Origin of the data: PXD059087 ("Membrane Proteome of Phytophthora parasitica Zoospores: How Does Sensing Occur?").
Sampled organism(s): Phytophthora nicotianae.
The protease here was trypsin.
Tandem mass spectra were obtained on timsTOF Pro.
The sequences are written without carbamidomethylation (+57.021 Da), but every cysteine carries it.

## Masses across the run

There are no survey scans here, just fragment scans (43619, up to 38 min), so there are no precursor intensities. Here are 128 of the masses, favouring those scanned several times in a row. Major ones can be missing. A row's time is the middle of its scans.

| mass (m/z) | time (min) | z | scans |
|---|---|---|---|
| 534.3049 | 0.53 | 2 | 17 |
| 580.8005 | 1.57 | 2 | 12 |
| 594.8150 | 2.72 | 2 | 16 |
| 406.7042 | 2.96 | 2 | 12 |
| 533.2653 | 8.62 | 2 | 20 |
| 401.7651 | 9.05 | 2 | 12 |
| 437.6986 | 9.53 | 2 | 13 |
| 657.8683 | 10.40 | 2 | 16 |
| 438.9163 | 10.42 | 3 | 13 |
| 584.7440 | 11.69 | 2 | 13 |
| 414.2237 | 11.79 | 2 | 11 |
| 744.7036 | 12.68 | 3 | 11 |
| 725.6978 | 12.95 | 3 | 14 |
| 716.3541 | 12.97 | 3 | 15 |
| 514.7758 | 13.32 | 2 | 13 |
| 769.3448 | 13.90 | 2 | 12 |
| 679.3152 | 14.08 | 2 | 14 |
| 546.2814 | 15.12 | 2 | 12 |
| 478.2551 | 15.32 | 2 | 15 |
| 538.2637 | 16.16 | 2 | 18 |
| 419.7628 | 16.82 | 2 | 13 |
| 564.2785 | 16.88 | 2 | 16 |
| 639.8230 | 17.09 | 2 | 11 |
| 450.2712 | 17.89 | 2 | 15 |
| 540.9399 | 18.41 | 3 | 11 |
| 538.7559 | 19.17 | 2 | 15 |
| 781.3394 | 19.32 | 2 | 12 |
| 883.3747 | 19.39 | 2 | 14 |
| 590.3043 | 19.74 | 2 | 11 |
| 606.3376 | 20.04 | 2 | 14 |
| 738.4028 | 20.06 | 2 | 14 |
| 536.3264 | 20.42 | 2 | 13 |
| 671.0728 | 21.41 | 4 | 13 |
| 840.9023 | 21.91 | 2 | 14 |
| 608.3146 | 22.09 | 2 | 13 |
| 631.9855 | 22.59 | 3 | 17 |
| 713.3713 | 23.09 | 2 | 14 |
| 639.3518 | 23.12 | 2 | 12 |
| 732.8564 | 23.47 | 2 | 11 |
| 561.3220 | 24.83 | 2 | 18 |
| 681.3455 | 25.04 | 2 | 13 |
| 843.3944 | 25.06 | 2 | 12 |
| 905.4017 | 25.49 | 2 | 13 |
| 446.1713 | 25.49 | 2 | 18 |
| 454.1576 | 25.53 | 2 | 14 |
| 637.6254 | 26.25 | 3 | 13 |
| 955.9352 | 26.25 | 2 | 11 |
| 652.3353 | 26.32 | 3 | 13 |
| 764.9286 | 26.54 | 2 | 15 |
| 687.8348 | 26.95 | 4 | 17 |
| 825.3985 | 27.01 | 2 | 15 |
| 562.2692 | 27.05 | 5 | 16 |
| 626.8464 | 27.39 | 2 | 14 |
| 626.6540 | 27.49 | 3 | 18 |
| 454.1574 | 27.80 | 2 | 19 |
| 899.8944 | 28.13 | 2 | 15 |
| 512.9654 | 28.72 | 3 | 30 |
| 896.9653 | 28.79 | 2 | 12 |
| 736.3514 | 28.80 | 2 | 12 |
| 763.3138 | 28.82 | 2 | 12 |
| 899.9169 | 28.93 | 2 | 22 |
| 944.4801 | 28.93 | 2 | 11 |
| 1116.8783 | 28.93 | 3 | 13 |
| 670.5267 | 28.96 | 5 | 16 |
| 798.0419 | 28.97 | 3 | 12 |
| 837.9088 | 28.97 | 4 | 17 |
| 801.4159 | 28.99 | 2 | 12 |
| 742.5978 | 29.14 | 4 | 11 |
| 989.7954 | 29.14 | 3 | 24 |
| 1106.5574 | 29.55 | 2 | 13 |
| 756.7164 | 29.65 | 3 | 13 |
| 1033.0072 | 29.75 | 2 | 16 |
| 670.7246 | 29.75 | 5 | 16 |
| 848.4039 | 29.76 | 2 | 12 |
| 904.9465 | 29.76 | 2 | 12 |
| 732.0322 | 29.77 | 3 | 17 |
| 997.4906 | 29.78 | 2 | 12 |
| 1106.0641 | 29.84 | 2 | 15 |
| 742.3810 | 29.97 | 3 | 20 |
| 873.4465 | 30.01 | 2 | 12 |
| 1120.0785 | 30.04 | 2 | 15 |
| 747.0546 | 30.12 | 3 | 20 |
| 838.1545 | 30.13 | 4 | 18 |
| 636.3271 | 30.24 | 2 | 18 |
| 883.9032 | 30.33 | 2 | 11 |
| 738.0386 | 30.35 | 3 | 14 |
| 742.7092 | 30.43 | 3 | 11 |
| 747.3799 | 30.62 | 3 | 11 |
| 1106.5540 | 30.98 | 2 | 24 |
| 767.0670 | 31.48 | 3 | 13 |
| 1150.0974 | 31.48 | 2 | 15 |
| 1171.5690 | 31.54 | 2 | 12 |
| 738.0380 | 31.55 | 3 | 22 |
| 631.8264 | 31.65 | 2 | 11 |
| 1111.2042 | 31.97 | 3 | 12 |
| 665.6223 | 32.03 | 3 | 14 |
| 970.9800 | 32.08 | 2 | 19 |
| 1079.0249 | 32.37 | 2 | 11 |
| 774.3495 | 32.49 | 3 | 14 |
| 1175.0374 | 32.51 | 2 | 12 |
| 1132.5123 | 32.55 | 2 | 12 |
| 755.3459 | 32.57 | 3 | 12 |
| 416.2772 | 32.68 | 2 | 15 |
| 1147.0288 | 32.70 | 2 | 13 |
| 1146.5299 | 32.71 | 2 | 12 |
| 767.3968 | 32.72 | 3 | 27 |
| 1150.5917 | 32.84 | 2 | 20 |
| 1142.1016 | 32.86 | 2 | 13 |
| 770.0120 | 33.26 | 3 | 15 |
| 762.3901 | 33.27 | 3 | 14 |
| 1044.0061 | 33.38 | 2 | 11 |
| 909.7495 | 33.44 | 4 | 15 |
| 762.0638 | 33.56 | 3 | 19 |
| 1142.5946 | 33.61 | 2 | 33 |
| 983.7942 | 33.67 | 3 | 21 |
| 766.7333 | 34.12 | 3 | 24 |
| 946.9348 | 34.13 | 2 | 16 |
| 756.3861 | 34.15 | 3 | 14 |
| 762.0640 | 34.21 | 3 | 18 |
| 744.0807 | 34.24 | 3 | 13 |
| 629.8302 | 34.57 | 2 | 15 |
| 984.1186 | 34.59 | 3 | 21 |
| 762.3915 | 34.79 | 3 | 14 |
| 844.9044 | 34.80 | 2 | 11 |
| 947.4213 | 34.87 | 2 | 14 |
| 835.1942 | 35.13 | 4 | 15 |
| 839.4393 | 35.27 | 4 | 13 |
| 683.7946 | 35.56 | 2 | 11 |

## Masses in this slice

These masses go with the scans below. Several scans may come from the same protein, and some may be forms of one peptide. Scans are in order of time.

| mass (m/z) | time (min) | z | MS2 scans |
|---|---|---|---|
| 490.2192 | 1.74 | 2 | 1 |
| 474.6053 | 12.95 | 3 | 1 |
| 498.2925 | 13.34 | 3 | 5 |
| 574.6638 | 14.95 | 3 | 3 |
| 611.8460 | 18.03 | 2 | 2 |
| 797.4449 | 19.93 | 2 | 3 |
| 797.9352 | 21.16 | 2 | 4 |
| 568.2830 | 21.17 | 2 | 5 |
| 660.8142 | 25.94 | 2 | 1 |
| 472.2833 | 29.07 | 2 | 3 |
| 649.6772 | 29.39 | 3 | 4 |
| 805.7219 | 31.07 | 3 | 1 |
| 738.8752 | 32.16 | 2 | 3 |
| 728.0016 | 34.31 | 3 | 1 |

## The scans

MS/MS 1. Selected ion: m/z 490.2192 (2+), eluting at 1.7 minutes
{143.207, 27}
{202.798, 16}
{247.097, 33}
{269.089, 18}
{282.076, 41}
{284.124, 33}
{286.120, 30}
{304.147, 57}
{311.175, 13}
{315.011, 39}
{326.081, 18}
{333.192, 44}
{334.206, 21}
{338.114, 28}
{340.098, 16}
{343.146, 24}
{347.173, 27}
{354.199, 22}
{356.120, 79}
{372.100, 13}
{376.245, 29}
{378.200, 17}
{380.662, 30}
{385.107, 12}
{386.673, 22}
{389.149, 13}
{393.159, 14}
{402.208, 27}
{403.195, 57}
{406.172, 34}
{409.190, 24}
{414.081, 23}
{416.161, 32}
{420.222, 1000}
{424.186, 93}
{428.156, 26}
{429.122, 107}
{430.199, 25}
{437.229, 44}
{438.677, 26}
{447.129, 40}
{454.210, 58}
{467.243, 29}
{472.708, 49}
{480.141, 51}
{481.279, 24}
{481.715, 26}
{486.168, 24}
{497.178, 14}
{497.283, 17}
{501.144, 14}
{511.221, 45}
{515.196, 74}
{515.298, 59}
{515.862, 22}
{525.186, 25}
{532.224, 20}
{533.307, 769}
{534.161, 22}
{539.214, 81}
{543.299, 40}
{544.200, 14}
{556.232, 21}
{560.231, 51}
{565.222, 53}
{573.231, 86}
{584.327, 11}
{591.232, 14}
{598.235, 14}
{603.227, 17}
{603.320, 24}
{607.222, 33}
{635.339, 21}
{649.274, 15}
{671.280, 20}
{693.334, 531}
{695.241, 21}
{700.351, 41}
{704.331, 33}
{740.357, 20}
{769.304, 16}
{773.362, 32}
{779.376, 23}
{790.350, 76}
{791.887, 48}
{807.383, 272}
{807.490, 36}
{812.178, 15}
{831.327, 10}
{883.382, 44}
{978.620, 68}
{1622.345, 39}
Annotation: 333.192 (y3 +TGR), 420.222 (y4 +S), 533.307 (y5 +I), 693.334 (y6 +C), 347.173 (y6^2), 807.383 (y7 +N), 447.129 (b4), 402.208 (y4-H2O), 403.195 (y4-NH3), 515.298 (y5-H2O), 790.350 (y7-NH3), 269.089 (b3-H2O), 429.122 (b4-H2O)
Candidates, best first:
1) GDNCISTGR, confident, 99%

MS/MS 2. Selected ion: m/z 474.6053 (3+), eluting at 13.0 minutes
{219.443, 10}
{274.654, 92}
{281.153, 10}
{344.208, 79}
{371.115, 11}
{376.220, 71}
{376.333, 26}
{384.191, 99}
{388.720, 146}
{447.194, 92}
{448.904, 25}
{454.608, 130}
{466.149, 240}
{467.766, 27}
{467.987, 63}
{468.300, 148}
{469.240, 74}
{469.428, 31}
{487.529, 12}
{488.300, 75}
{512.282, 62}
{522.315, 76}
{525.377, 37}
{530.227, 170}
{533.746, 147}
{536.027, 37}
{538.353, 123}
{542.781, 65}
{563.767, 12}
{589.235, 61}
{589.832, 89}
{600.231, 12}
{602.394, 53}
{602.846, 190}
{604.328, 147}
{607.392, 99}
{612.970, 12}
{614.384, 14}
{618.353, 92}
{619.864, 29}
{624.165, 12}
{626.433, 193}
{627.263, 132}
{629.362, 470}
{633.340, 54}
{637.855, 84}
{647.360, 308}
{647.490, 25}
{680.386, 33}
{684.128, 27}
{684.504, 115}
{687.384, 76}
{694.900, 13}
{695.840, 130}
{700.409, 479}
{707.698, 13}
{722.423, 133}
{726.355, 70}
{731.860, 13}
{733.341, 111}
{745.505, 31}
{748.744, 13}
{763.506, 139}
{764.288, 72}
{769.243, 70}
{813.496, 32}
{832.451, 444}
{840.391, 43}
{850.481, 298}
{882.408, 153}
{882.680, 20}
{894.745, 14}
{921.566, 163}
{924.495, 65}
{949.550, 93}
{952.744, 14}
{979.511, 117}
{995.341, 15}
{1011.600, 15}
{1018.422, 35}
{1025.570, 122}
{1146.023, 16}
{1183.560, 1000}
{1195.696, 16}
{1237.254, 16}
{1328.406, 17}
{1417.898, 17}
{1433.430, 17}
Annotation: 376.220 (y4), 629.362 (y7 +GVP), 700.409 (y8 +A), 813.496 (y9 +L), 1011.600 (y11 +TP), 512.282 (b5), 722.423 (b7 +PL), 850.481 (b9 +AG), 949.550 (b10 +V), 602.846 (b13^2 +PGT), 388.720 (b8-NH3^2), 832.451 (b9-H2O)
Candidates, best first:
1) AKPNTPLAGVPGTAK, fairly confident, 90%

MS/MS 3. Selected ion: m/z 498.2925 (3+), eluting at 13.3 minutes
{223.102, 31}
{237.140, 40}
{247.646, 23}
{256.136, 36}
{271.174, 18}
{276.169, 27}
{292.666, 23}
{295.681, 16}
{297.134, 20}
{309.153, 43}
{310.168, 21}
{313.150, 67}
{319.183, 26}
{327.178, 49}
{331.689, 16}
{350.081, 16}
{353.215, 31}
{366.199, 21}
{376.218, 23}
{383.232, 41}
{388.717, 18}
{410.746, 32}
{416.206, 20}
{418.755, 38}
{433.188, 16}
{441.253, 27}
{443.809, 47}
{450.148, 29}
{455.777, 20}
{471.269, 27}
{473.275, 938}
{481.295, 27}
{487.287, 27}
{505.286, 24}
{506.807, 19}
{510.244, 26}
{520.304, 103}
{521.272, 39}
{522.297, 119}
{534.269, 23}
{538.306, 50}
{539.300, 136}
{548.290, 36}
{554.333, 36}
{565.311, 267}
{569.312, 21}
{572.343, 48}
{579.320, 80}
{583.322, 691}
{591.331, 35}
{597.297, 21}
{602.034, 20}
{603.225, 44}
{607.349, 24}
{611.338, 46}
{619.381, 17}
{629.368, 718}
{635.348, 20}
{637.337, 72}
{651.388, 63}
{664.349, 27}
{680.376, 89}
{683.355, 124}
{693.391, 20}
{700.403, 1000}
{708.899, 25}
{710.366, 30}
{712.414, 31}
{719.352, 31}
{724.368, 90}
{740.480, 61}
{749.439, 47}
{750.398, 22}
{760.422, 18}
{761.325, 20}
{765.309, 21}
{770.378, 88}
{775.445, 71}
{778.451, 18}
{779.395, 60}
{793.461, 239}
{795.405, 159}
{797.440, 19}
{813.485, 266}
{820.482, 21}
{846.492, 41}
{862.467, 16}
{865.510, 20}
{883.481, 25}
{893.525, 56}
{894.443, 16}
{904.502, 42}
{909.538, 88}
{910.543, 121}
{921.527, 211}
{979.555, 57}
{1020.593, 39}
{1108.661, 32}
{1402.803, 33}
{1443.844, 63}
Compared with scan 2, this peptide measures about 71.06 Da heavier. Recurring here: that scan's y4, y7, y8 and y9. Moved by the same mass: that scan's b9 to 921.527 (b10 here), b10 to 1020.593 (b11 here).
Annotation: 376.218 (y4), 473.275 (y5 +P), 237.140 (y5^2), 572.343 (y6 +V), 629.368 (y7 +G), 700.403 (y8 +A), 813.485 (y9 +L), 910.543 (y10 +P), 455.777 (y10^2), 271.174 (b3 +AAK), 583.322 (b6 +PNT), 680.376 (b7 +P), 793.461 (b8 +L), 921.527 (b10 +AG), 1020.593 (b11 +V), 554.333 (y6-H2O), 893.525 (y10-NH3), 565.311 (b6-H2O), 331.689 (b7-H2O^2), 775.445 (b8-H2O), 388.717 (b8-NH3^2), 846.492 (b9-H2O), 904.502 (b10-NH3), 579.320 (b13-NH3^2), 313.150 (int. PNT), 383.232 (int. TPLA)
Candidates, best first:
1) AAKPNTPLAGVPGTAK, confident, 99%

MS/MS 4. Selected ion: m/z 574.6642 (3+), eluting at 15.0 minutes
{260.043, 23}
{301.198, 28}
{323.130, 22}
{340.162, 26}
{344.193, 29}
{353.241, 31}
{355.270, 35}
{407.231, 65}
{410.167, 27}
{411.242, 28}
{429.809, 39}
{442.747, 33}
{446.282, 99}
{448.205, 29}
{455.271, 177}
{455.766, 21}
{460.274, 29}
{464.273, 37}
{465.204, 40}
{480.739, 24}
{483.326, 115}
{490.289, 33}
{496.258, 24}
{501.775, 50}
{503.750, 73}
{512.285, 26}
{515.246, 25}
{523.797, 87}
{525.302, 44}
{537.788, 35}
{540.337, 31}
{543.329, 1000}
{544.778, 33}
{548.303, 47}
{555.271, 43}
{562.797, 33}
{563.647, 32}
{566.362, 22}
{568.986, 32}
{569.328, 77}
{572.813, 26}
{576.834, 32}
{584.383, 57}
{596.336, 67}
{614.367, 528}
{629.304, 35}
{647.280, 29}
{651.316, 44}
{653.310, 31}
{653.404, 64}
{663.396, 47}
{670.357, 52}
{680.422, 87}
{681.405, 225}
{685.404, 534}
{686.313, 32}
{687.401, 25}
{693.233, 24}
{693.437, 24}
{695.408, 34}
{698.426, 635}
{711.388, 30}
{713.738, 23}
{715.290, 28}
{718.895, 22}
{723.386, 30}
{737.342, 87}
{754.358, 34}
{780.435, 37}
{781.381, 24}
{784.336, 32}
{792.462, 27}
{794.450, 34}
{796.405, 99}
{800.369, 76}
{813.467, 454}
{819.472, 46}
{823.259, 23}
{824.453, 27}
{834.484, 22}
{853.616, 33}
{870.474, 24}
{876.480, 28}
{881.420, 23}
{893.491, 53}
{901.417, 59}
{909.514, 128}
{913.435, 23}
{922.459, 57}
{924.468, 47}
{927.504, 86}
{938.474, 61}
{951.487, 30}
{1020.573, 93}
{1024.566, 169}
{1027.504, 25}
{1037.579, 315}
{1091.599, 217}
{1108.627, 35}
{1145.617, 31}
Annotation: 446.282 (y4), 543.329 (y5 +P), 614.367 (y6 +A), 685.404 (y7 +A), 813.467 (y8 +Q), 407.231 (y8^2), 927.504 (y9 +N), 1024.566 (y10 +P), 355.270 (b3 +KIL), 483.326 (b5 +GA), 584.383 (b6 +T), 698.426 (b7 +N), 909.514 (b9 +PN), 455.271 (b9^2), 1037.579 (b10 +Q), 1108.627 (b11 +A), 566.362 (b6-H2O), 680.422 (b7-H2O), 681.405 (b7-NH3), 1020.573 (b10-NH3), 1091.599 (b11-NH3), 568.986 (precursor-NH3^3), 340.162 (int. PNQ)
Candidates, best first:
1) KILGATNPNQAAPGTLR, confident, 99%

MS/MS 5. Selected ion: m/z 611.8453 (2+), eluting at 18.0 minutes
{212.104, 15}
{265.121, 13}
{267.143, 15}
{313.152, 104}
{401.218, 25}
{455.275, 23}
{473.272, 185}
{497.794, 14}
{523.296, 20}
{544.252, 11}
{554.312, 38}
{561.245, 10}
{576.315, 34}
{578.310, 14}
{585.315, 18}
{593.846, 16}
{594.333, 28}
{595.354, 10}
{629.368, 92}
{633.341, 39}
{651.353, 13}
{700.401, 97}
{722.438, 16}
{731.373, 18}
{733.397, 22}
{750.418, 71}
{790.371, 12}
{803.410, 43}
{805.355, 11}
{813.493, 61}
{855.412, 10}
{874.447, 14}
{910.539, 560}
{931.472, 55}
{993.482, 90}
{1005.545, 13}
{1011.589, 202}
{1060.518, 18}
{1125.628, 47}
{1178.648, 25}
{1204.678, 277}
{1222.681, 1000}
Relative to scan 2, the neutral mass is about 199.12 Da lighter. The peaks in common include scan 2's y7, y8, y9 and y11. Shifted by that mass: scan 2's b7 to 523.296 (b5 here), b9 to 651.353 (b7 here), b10 to 750.418 (b8 here).
Annotation: 473.272 (y5), 629.368 (y7 +GV), 700.401 (y8 +A), 813.493 (y9 +L), 910.539 (y10 +P), 1011.589 (y11 +T), 1125.628 (y12 +N), 212.104 (b2 +PN), 313.152 (b3 +T), 523.296 (b5 +PL), 594.333 (b6 +A), 651.353 (b7 +G), 750.418 (b8 +V), 1005.545 (b11 +PGT), 497.794 (y11-NH3^2), 554.312 (y12-H2O^2), 576.315 (b6-H2O), 633.341 (b7-H2O), 733.397 (b8-NH3), 1222.681 (precursor)
Candidates, best first:
1) PNTPLAGVPGTAK, confident, 99%

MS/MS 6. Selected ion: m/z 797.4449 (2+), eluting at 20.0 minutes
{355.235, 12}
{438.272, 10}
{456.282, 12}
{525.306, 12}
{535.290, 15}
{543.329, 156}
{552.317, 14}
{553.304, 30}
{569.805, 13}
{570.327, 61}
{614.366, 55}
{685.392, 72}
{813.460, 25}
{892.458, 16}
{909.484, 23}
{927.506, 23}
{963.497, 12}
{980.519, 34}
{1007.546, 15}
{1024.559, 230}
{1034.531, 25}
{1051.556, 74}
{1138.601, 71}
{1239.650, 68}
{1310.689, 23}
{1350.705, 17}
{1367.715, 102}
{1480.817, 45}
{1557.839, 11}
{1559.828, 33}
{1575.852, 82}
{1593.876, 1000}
Relative to scan 4, the neutral mass is about 128.10 Da lighter. The peaks in common include scan 4's y5, y6, y8, y9 and y10. Moved by the same mass: that scan's b5 to 355.235 (b4 here), b6 to 456.282 (b5 here), b7 to 570.327 (b6 here), b10 to 909.484 (b9 here), b11 to 980.519 (b10 here).
Annotation: 543.329 (y5), 614.366 (y6 +A), 813.460 (y8 +QA), 927.506 (y9 +N), 1024.559 (y10 +P), 1138.601 (y11 +N), 569.805 (y11^2), 1239.650 (y12 +T), 1310.689 (y13 +A), 1367.715 (y14 +G), 355.235 (b4), 456.282 (b5 +T), 570.327 (b6 +N), 909.484 (b9 +PNQ), 980.519 (b10 +A), 1051.556 (b11 +A), 438.272 (b5-H2O), 552.317 (b6-H2O), 553.304 (b6-NH3), 892.458 (b9-NH3), 963.497 (b10-NH3), 1034.531 (b11-NH3), 1593.876 (precursor)
Candidates, best first:
1) ILGATNPNQAAPGTLR, confident, 99%

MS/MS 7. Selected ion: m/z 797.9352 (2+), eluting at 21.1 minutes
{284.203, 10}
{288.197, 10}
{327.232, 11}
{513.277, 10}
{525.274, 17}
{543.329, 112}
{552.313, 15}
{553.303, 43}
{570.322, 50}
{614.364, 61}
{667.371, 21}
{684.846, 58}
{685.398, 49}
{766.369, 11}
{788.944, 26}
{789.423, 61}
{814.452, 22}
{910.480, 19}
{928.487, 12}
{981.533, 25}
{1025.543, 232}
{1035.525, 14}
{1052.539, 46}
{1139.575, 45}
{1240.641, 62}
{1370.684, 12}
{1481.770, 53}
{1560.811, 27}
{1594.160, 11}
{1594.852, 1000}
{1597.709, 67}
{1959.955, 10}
Against scan 6, the neutral mass is about 0.98 Da heavier. Recurring here: scan 6's b6, y5 and y6. Moved by the same mass: that scan's b9 to 910.480, b11 to 1052.539, y8 to 814.452, y9 to 928.487, y10 to 1025.543.
Annotation: 543.329 (y5), 614.364 (y6 +A), 685.398 (y7 +A), 814.452 (y8 +Q[Deamidated]), 928.487 (y9 +N), 1025.543 (y10 +P), 513.277 (y10^2), 1139.575 (y11 +N), 1240.641 (y12 +T), 684.846 (y14^2 +GA), 1481.770 (y15 +L), 570.322 (b6), 667.371 (b7 +P), 910.480 (b9 +NQ[Deamidated]), 1052.539 (b11 +AA), 552.313 (b6-H2O), 553.303 (b6-NH3), 1035.525 (b11-NH3), 789.423 (precursor-NH3^2), 1594.852 (precursor)
Candidates, best first:
1) ILGATNPNQ[Deamidated]AAPGTLR, fairly confident, 90%
2) ILGATNPN[Deamidated]QAAPGTLR, doubtful, 5%

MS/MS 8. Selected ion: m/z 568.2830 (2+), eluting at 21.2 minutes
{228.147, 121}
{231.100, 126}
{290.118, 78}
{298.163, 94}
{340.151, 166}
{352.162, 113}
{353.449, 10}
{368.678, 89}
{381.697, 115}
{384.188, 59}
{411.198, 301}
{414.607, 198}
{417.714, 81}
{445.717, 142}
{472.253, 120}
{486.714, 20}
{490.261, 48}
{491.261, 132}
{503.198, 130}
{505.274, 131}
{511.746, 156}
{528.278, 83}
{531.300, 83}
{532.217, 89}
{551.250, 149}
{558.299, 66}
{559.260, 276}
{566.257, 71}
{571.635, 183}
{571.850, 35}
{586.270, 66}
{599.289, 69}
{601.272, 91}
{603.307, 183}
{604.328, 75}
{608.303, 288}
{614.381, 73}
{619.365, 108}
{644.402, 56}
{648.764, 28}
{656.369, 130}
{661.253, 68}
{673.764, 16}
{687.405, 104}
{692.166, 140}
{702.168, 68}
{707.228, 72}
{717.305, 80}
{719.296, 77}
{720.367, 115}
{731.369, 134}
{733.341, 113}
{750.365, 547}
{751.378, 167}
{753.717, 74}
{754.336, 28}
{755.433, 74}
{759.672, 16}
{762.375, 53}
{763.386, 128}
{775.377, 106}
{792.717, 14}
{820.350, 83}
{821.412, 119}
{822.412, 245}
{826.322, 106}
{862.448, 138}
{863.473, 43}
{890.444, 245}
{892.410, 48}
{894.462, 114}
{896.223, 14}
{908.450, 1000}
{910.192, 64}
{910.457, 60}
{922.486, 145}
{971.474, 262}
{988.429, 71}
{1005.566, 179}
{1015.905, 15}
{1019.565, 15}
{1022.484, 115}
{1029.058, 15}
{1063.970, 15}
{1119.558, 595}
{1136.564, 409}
Annotation: 603.307 (y4), 750.365 (y5 +F), 821.412 (y6 +A), 908.450 (y7 +S), 1022.484 (y8 +N), 511.746 (y8^2), 775.377 (b7), 586.270 (y4-NH3), 733.341 (y5-NH3), 890.444 (y7-H2O), 445.717 (y7-H2O^2)
Candidates, best first:
1) LNSAFNQWR, fairly confident, 85%

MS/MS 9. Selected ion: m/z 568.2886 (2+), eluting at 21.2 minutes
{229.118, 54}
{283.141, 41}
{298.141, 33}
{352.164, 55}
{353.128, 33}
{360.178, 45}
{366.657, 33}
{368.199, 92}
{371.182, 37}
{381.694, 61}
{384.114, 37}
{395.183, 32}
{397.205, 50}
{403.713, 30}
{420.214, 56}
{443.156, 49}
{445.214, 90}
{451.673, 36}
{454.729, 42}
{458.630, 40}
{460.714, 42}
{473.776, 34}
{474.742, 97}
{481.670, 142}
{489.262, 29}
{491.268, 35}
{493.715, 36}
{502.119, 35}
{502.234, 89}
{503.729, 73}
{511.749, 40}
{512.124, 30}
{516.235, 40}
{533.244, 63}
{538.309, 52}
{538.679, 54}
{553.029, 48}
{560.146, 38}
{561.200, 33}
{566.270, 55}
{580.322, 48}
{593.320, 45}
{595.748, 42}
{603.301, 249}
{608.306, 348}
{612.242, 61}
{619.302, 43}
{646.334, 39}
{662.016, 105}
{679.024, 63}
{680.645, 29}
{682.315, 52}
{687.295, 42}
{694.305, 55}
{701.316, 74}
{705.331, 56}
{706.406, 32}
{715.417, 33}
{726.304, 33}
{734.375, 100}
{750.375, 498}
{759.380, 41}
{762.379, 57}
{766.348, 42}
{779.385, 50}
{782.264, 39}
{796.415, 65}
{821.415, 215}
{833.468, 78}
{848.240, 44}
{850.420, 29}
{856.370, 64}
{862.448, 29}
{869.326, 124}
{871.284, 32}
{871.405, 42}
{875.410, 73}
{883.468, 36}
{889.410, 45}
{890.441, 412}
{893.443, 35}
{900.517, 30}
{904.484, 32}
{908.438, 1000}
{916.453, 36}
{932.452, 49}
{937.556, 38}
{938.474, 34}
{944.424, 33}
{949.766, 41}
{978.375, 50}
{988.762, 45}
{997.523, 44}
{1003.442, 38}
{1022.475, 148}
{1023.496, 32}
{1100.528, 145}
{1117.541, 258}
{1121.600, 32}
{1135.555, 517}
The same precursor as scan 8 and at about the same time. The peaks in common include scan 8's y4, y5, y6, y7, y8 and y8^2.
Annotation: 489.262 (y3 +QWR), 603.301 (y4 +N), 750.375 (y5 +F), 821.415 (y6 +A), 908.438 (y7 +S), 454.729 (y7^2), 1022.475 (y8 +N), 511.749 (y8^2), 890.441 (y7-H2O), 298.141 (b3-NH3), 368.199 (b4-H2O), 944.424 (b8-NH3)
Candidates, best first:
1) LNSAFNQWR, fairly confident, 90%

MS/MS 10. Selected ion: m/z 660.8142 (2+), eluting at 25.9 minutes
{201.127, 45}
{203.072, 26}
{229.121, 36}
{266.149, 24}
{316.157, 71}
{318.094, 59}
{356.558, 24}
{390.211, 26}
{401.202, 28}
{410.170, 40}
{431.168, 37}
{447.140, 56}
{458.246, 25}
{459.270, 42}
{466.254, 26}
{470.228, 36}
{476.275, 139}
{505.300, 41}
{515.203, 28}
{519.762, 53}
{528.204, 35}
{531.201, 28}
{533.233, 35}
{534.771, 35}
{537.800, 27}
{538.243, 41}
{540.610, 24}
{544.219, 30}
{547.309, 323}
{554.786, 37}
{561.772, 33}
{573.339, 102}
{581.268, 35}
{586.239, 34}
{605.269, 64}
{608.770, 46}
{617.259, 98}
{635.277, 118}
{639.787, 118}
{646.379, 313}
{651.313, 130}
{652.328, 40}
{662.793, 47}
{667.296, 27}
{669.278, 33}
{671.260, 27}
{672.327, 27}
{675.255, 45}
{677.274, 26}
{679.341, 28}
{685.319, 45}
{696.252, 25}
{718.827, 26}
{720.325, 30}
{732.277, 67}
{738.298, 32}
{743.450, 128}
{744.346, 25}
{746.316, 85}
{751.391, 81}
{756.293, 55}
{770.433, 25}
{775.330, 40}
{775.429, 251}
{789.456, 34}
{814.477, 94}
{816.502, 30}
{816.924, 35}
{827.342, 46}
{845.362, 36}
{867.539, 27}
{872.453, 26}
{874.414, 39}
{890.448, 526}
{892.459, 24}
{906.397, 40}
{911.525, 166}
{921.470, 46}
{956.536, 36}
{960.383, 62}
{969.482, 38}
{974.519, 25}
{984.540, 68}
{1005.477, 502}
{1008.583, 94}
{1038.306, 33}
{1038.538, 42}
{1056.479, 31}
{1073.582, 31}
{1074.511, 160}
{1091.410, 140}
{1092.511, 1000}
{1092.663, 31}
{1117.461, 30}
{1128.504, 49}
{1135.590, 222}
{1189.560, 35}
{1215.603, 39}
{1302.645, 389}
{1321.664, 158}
Annotation: 476.275 (y4), 547.309 (y5 +A), 646.379 (y6 +V), 775.429 (y7 +E), 890.448 (y8 +D), 1005.477 (y9 +D), 1092.511 (y10 +S), 229.121 (b2 +DL), 675.255 (b6), 845.362 (b8 +VA), 960.383 (b9 +D), 872.453 (y8-H2O), 1074.511 (y10-H2O), 538.243 (y10-NH3^2), 528.204 (b5-H2O), 756.293 (b7-H2O), 827.342 (b8-H2O), 201.127 (a2), 318.094 (int. SDD), 401.202 (int. ADIT), 447.140 (int. SDDE)
Candidates, best first:
1) DLSDDEVADITK, confident, 99%

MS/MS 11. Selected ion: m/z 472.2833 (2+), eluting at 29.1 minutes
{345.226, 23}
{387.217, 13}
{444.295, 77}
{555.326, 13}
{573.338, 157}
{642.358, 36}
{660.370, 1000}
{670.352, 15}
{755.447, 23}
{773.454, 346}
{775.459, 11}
Annotation: 345.226 (y3 +IGR), 444.295 (y4 +V), 573.338 (y5 +E), 660.370 (y6 +S), 773.454 (y7 +I), 555.326 (y5-H2O), 642.358 (y6-H2O), 755.447 (y7-H2O)
Candidates, best first:
1) GLISEVIGR, confident, 99%

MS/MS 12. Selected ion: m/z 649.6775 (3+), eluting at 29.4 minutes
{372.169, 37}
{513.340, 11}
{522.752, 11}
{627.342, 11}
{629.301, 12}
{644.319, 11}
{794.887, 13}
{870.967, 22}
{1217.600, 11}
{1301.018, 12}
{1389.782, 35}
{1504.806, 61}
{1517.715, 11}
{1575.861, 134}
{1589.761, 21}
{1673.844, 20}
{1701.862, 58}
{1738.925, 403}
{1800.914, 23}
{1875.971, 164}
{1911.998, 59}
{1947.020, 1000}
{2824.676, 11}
Annotation: 513.340 (y5), 1389.782 (y12), 1504.806 (y13 +D), 1575.861 (y14 +A), 1738.925 (y15 +Y), 1875.971 (y16 +H), 372.169 (b3 +AHY), 644.319 (b11^2), 794.887 (b14^2 +FPG), 1701.862 (b15 +L), 1800.914 (b16 +V), 1673.844 (a15), 1947.020 (precursor)
Candidates, best first:
1) AHYADLSERPFFPGLVK, confident, 99%

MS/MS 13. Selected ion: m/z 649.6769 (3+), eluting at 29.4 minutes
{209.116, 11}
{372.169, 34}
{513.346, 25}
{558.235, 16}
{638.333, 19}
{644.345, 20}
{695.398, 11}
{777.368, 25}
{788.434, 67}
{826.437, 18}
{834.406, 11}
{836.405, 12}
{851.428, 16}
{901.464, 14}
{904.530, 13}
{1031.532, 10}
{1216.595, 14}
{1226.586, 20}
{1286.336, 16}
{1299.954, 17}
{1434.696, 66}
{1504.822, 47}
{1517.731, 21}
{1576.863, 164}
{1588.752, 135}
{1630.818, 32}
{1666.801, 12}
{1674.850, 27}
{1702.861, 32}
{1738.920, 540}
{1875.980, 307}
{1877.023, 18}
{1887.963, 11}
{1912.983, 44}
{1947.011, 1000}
Same precursor as scan 12 and at about the same time. Recurring here: that scan's b3, y5, y13, y15 and y16.
Annotation: 513.346 (y5), 904.530 (y8 +PFF), 695.398 (y12^2), 1504.822 (y13 +D), 788.434 (y14^2 +A), 1738.920 (y15 +Y), 1875.980 (y16 +H), 372.169 (b3 +AHY), 558.235 (b5 +AD), 1434.696 (b12), 1588.752 (b14 +PG), 851.428 (b15^2 +L), 1947.011 (precursor)
Candidates, best first:
1) AHYADLSERPFFPGLVK, confident, 99%

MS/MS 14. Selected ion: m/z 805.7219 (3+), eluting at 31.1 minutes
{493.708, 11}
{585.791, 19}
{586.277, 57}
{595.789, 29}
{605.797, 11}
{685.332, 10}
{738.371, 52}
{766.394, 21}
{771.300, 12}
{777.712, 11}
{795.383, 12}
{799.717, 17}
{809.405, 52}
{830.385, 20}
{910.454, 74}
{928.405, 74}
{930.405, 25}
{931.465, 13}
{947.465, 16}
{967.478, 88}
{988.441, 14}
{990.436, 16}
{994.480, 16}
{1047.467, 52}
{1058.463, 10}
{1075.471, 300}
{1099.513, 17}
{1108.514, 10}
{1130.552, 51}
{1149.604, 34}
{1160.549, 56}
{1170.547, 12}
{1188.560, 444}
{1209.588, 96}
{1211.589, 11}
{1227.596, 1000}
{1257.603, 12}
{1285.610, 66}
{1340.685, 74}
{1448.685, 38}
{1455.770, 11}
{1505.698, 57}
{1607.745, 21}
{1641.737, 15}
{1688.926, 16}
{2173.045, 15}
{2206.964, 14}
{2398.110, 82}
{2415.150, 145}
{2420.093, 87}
Annotation: 738.371 (y6), 809.405 (y7 +A), 910.454 (y8 +T), 967.478 (y9 +G), 1130.552 (y10 +Y), 1227.596 (y11 +P), 1340.685 (y12 +L), 928.405 (b9), 1075.471 (b10 +F), 1188.560 (b11 +L), 1285.610 (b12 +P), 1448.685 (b13 +Y), 1505.698 (b14 +G), 1209.588 (y11-H2O), 1099.513 (y20-NH3^2), 1170.547 (b11-H2O), 830.385 (b16-H2O^2), 799.717 (precursor-H2O^3), 2415.150 (precursor)
Candidates, best first:
1) SIASTHSDEFLPYGTAYLDAEK, fairly confident, 90%

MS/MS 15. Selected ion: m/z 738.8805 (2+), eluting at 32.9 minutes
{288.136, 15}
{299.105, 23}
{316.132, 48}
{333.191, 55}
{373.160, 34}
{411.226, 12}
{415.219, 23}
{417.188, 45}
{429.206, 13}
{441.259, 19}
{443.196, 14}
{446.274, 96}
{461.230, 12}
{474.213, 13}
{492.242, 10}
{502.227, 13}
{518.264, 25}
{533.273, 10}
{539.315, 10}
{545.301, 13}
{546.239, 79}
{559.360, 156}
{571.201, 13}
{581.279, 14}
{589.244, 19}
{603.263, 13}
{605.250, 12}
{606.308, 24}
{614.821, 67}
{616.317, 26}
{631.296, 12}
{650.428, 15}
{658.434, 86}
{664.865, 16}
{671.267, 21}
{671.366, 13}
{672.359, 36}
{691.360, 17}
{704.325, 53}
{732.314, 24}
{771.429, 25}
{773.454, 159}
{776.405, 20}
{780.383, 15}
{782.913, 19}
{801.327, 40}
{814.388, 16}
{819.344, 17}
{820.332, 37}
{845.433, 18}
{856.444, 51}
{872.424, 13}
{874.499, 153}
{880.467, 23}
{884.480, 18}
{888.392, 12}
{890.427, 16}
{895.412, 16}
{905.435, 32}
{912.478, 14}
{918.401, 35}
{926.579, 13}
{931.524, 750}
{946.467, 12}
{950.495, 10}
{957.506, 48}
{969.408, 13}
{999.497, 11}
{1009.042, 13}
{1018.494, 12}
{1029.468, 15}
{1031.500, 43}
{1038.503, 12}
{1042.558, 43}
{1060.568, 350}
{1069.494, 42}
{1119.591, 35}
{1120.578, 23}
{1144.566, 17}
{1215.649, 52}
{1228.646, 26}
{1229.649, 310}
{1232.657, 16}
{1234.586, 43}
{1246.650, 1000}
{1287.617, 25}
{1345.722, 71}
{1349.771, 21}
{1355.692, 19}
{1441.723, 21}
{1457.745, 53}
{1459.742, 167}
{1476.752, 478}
Annotation: 333.191 (y3 +TGR), 446.274 (y4 +L), 559.360 (y5 +I), 658.434 (y6 +V), 773.454 (y7 +D), 874.499 (y8 +T), 931.524 (y9 +G), 1060.568 (y10 +E), 1246.650 (y11 +W), 1345.722 (y12 +V), 417.188 (b3 +MVW), 546.239 (b4 +E), 603.263 (b5 +G), 819.344 (b7 +TD), 918.401 (b8 +V), 1031.500 (b9 +I), 1144.566 (b10 +L), 1042.558 (y10-H2O), 1228.646 (y11-H2O), 614.821 (y11-H2O^2), 801.327 (b7-H2O), 1476.752 (precursor), 288.136 (int. WE-CO), 316.132 (int. WE)
Candidates, best first:
1) MVWEGTDVILTGR, confident, 99%

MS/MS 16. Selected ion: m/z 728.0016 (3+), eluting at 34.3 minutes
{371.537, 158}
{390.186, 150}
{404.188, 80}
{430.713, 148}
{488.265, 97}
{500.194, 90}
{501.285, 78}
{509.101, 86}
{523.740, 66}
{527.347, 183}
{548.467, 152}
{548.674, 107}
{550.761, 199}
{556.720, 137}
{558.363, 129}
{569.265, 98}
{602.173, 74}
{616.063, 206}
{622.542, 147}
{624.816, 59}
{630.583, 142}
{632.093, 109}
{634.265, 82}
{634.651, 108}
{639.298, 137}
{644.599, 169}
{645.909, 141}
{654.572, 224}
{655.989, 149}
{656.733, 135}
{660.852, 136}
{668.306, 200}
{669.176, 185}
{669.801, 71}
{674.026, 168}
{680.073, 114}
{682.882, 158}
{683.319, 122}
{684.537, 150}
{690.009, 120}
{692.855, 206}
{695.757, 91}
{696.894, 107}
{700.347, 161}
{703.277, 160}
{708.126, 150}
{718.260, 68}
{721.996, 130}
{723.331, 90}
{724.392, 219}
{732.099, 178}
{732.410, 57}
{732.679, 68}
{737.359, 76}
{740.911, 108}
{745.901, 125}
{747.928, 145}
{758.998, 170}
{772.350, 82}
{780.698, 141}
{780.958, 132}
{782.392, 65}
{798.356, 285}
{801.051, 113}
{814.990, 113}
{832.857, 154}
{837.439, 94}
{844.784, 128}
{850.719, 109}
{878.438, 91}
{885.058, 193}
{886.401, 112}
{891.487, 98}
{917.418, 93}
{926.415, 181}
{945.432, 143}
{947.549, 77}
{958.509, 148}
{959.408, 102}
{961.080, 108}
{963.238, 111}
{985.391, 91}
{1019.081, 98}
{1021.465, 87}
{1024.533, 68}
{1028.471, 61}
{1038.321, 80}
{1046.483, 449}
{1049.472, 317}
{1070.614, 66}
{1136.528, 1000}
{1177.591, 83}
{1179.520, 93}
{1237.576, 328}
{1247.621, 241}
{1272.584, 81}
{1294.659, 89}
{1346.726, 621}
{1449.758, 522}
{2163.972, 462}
Annotation: 668.306 (y5), 1136.528 (y9), 1237.576 (y10 +T), 798.356 (b6), 945.432 (b7 +F), 1046.483 (b8 +T), 523.740 (b8^2), 1272.584 (b10 +PE), 1021.465 (y8-H2O), 1028.471 (b8-H2O), 721.996 (precursor-H2O^3)
Candidates, best first:
1) HEITMWFTPEEISNYER, fairly confident, 90%

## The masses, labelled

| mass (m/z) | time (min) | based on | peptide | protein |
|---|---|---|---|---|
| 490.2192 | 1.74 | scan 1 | GDNCISTGR | Nucleoside diphosphate kinase (W2M5G5) |
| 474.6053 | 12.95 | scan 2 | AKPNTPLAGVPGTAK | Nucleoside diphosphate kinase (W2M5G5) |
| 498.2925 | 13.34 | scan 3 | AAKPNTPLAGVPGTAK | Nucleoside diphosphate kinase (W2M5G5) |
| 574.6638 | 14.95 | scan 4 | KILGATNPNQAAPGTLR | Nucleoside diphosphate kinase (W2M5G5) |
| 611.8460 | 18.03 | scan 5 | PNTPLAGVPGTAK | Nucleoside diphosphate kinase (W2M5G5) |
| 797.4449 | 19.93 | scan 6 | ILGATNPNQAAPGTLR | Nucleoside diphosphate kinase (W2M5G5) |
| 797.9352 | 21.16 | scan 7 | ILGATNPNQ[Deamidated]AAPGTLR (site uncertain) | Nucleoside diphosphate kinase (W2M5G5) |
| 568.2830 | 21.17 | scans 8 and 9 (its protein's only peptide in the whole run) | LNSAFNQWR | Uncharacterized protein (W2KCX5) (rests on one peptide) |
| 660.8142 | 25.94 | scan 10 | DLSDDEVADITK | 3-methyl-2-oxobutanoate hydroxymethyltransferase (W2HKY0) |
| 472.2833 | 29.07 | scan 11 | GLISEVIGR | Nucleoside diphosphate kinase (W2M5G5) |
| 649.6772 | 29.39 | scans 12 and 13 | AHYADLSERPFFPGLVK | Nucleoside diphosphate kinase (W2M5G5) |
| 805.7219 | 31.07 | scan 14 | SIASTHSDEFLPYGTAYLDAEK | 3-methyl-2-oxobutanoate hydroxymethyltransferase (W2HKY0) |
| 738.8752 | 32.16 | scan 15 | MVWEGTDVILTGR | Nucleoside diphosphate kinase (W2M5G5) |
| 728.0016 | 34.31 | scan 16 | HEITMWFTPEEISNYER | Nucleoside diphosphate kinase (W2M5G5) |

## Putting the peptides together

- Scans 1, 2, 3, 4, 5, 6, 7, 11, 12, 13, 15 and 16: 10 peptides of Nucleoside diphosphate kinase (L914_20849, W2M5G5). These scans cover residues 60-75, 90-98, 121-137, 147-185 and 199-215 of its 225 residues.
- Scans 10 and 14: 2 peptides of 3-methyl-2-oxobutanoate hydroxymethyltransferase (AM587_10015201, W2HKY0). These scans cover residues 189-200 and 207-228 of its 236 residues.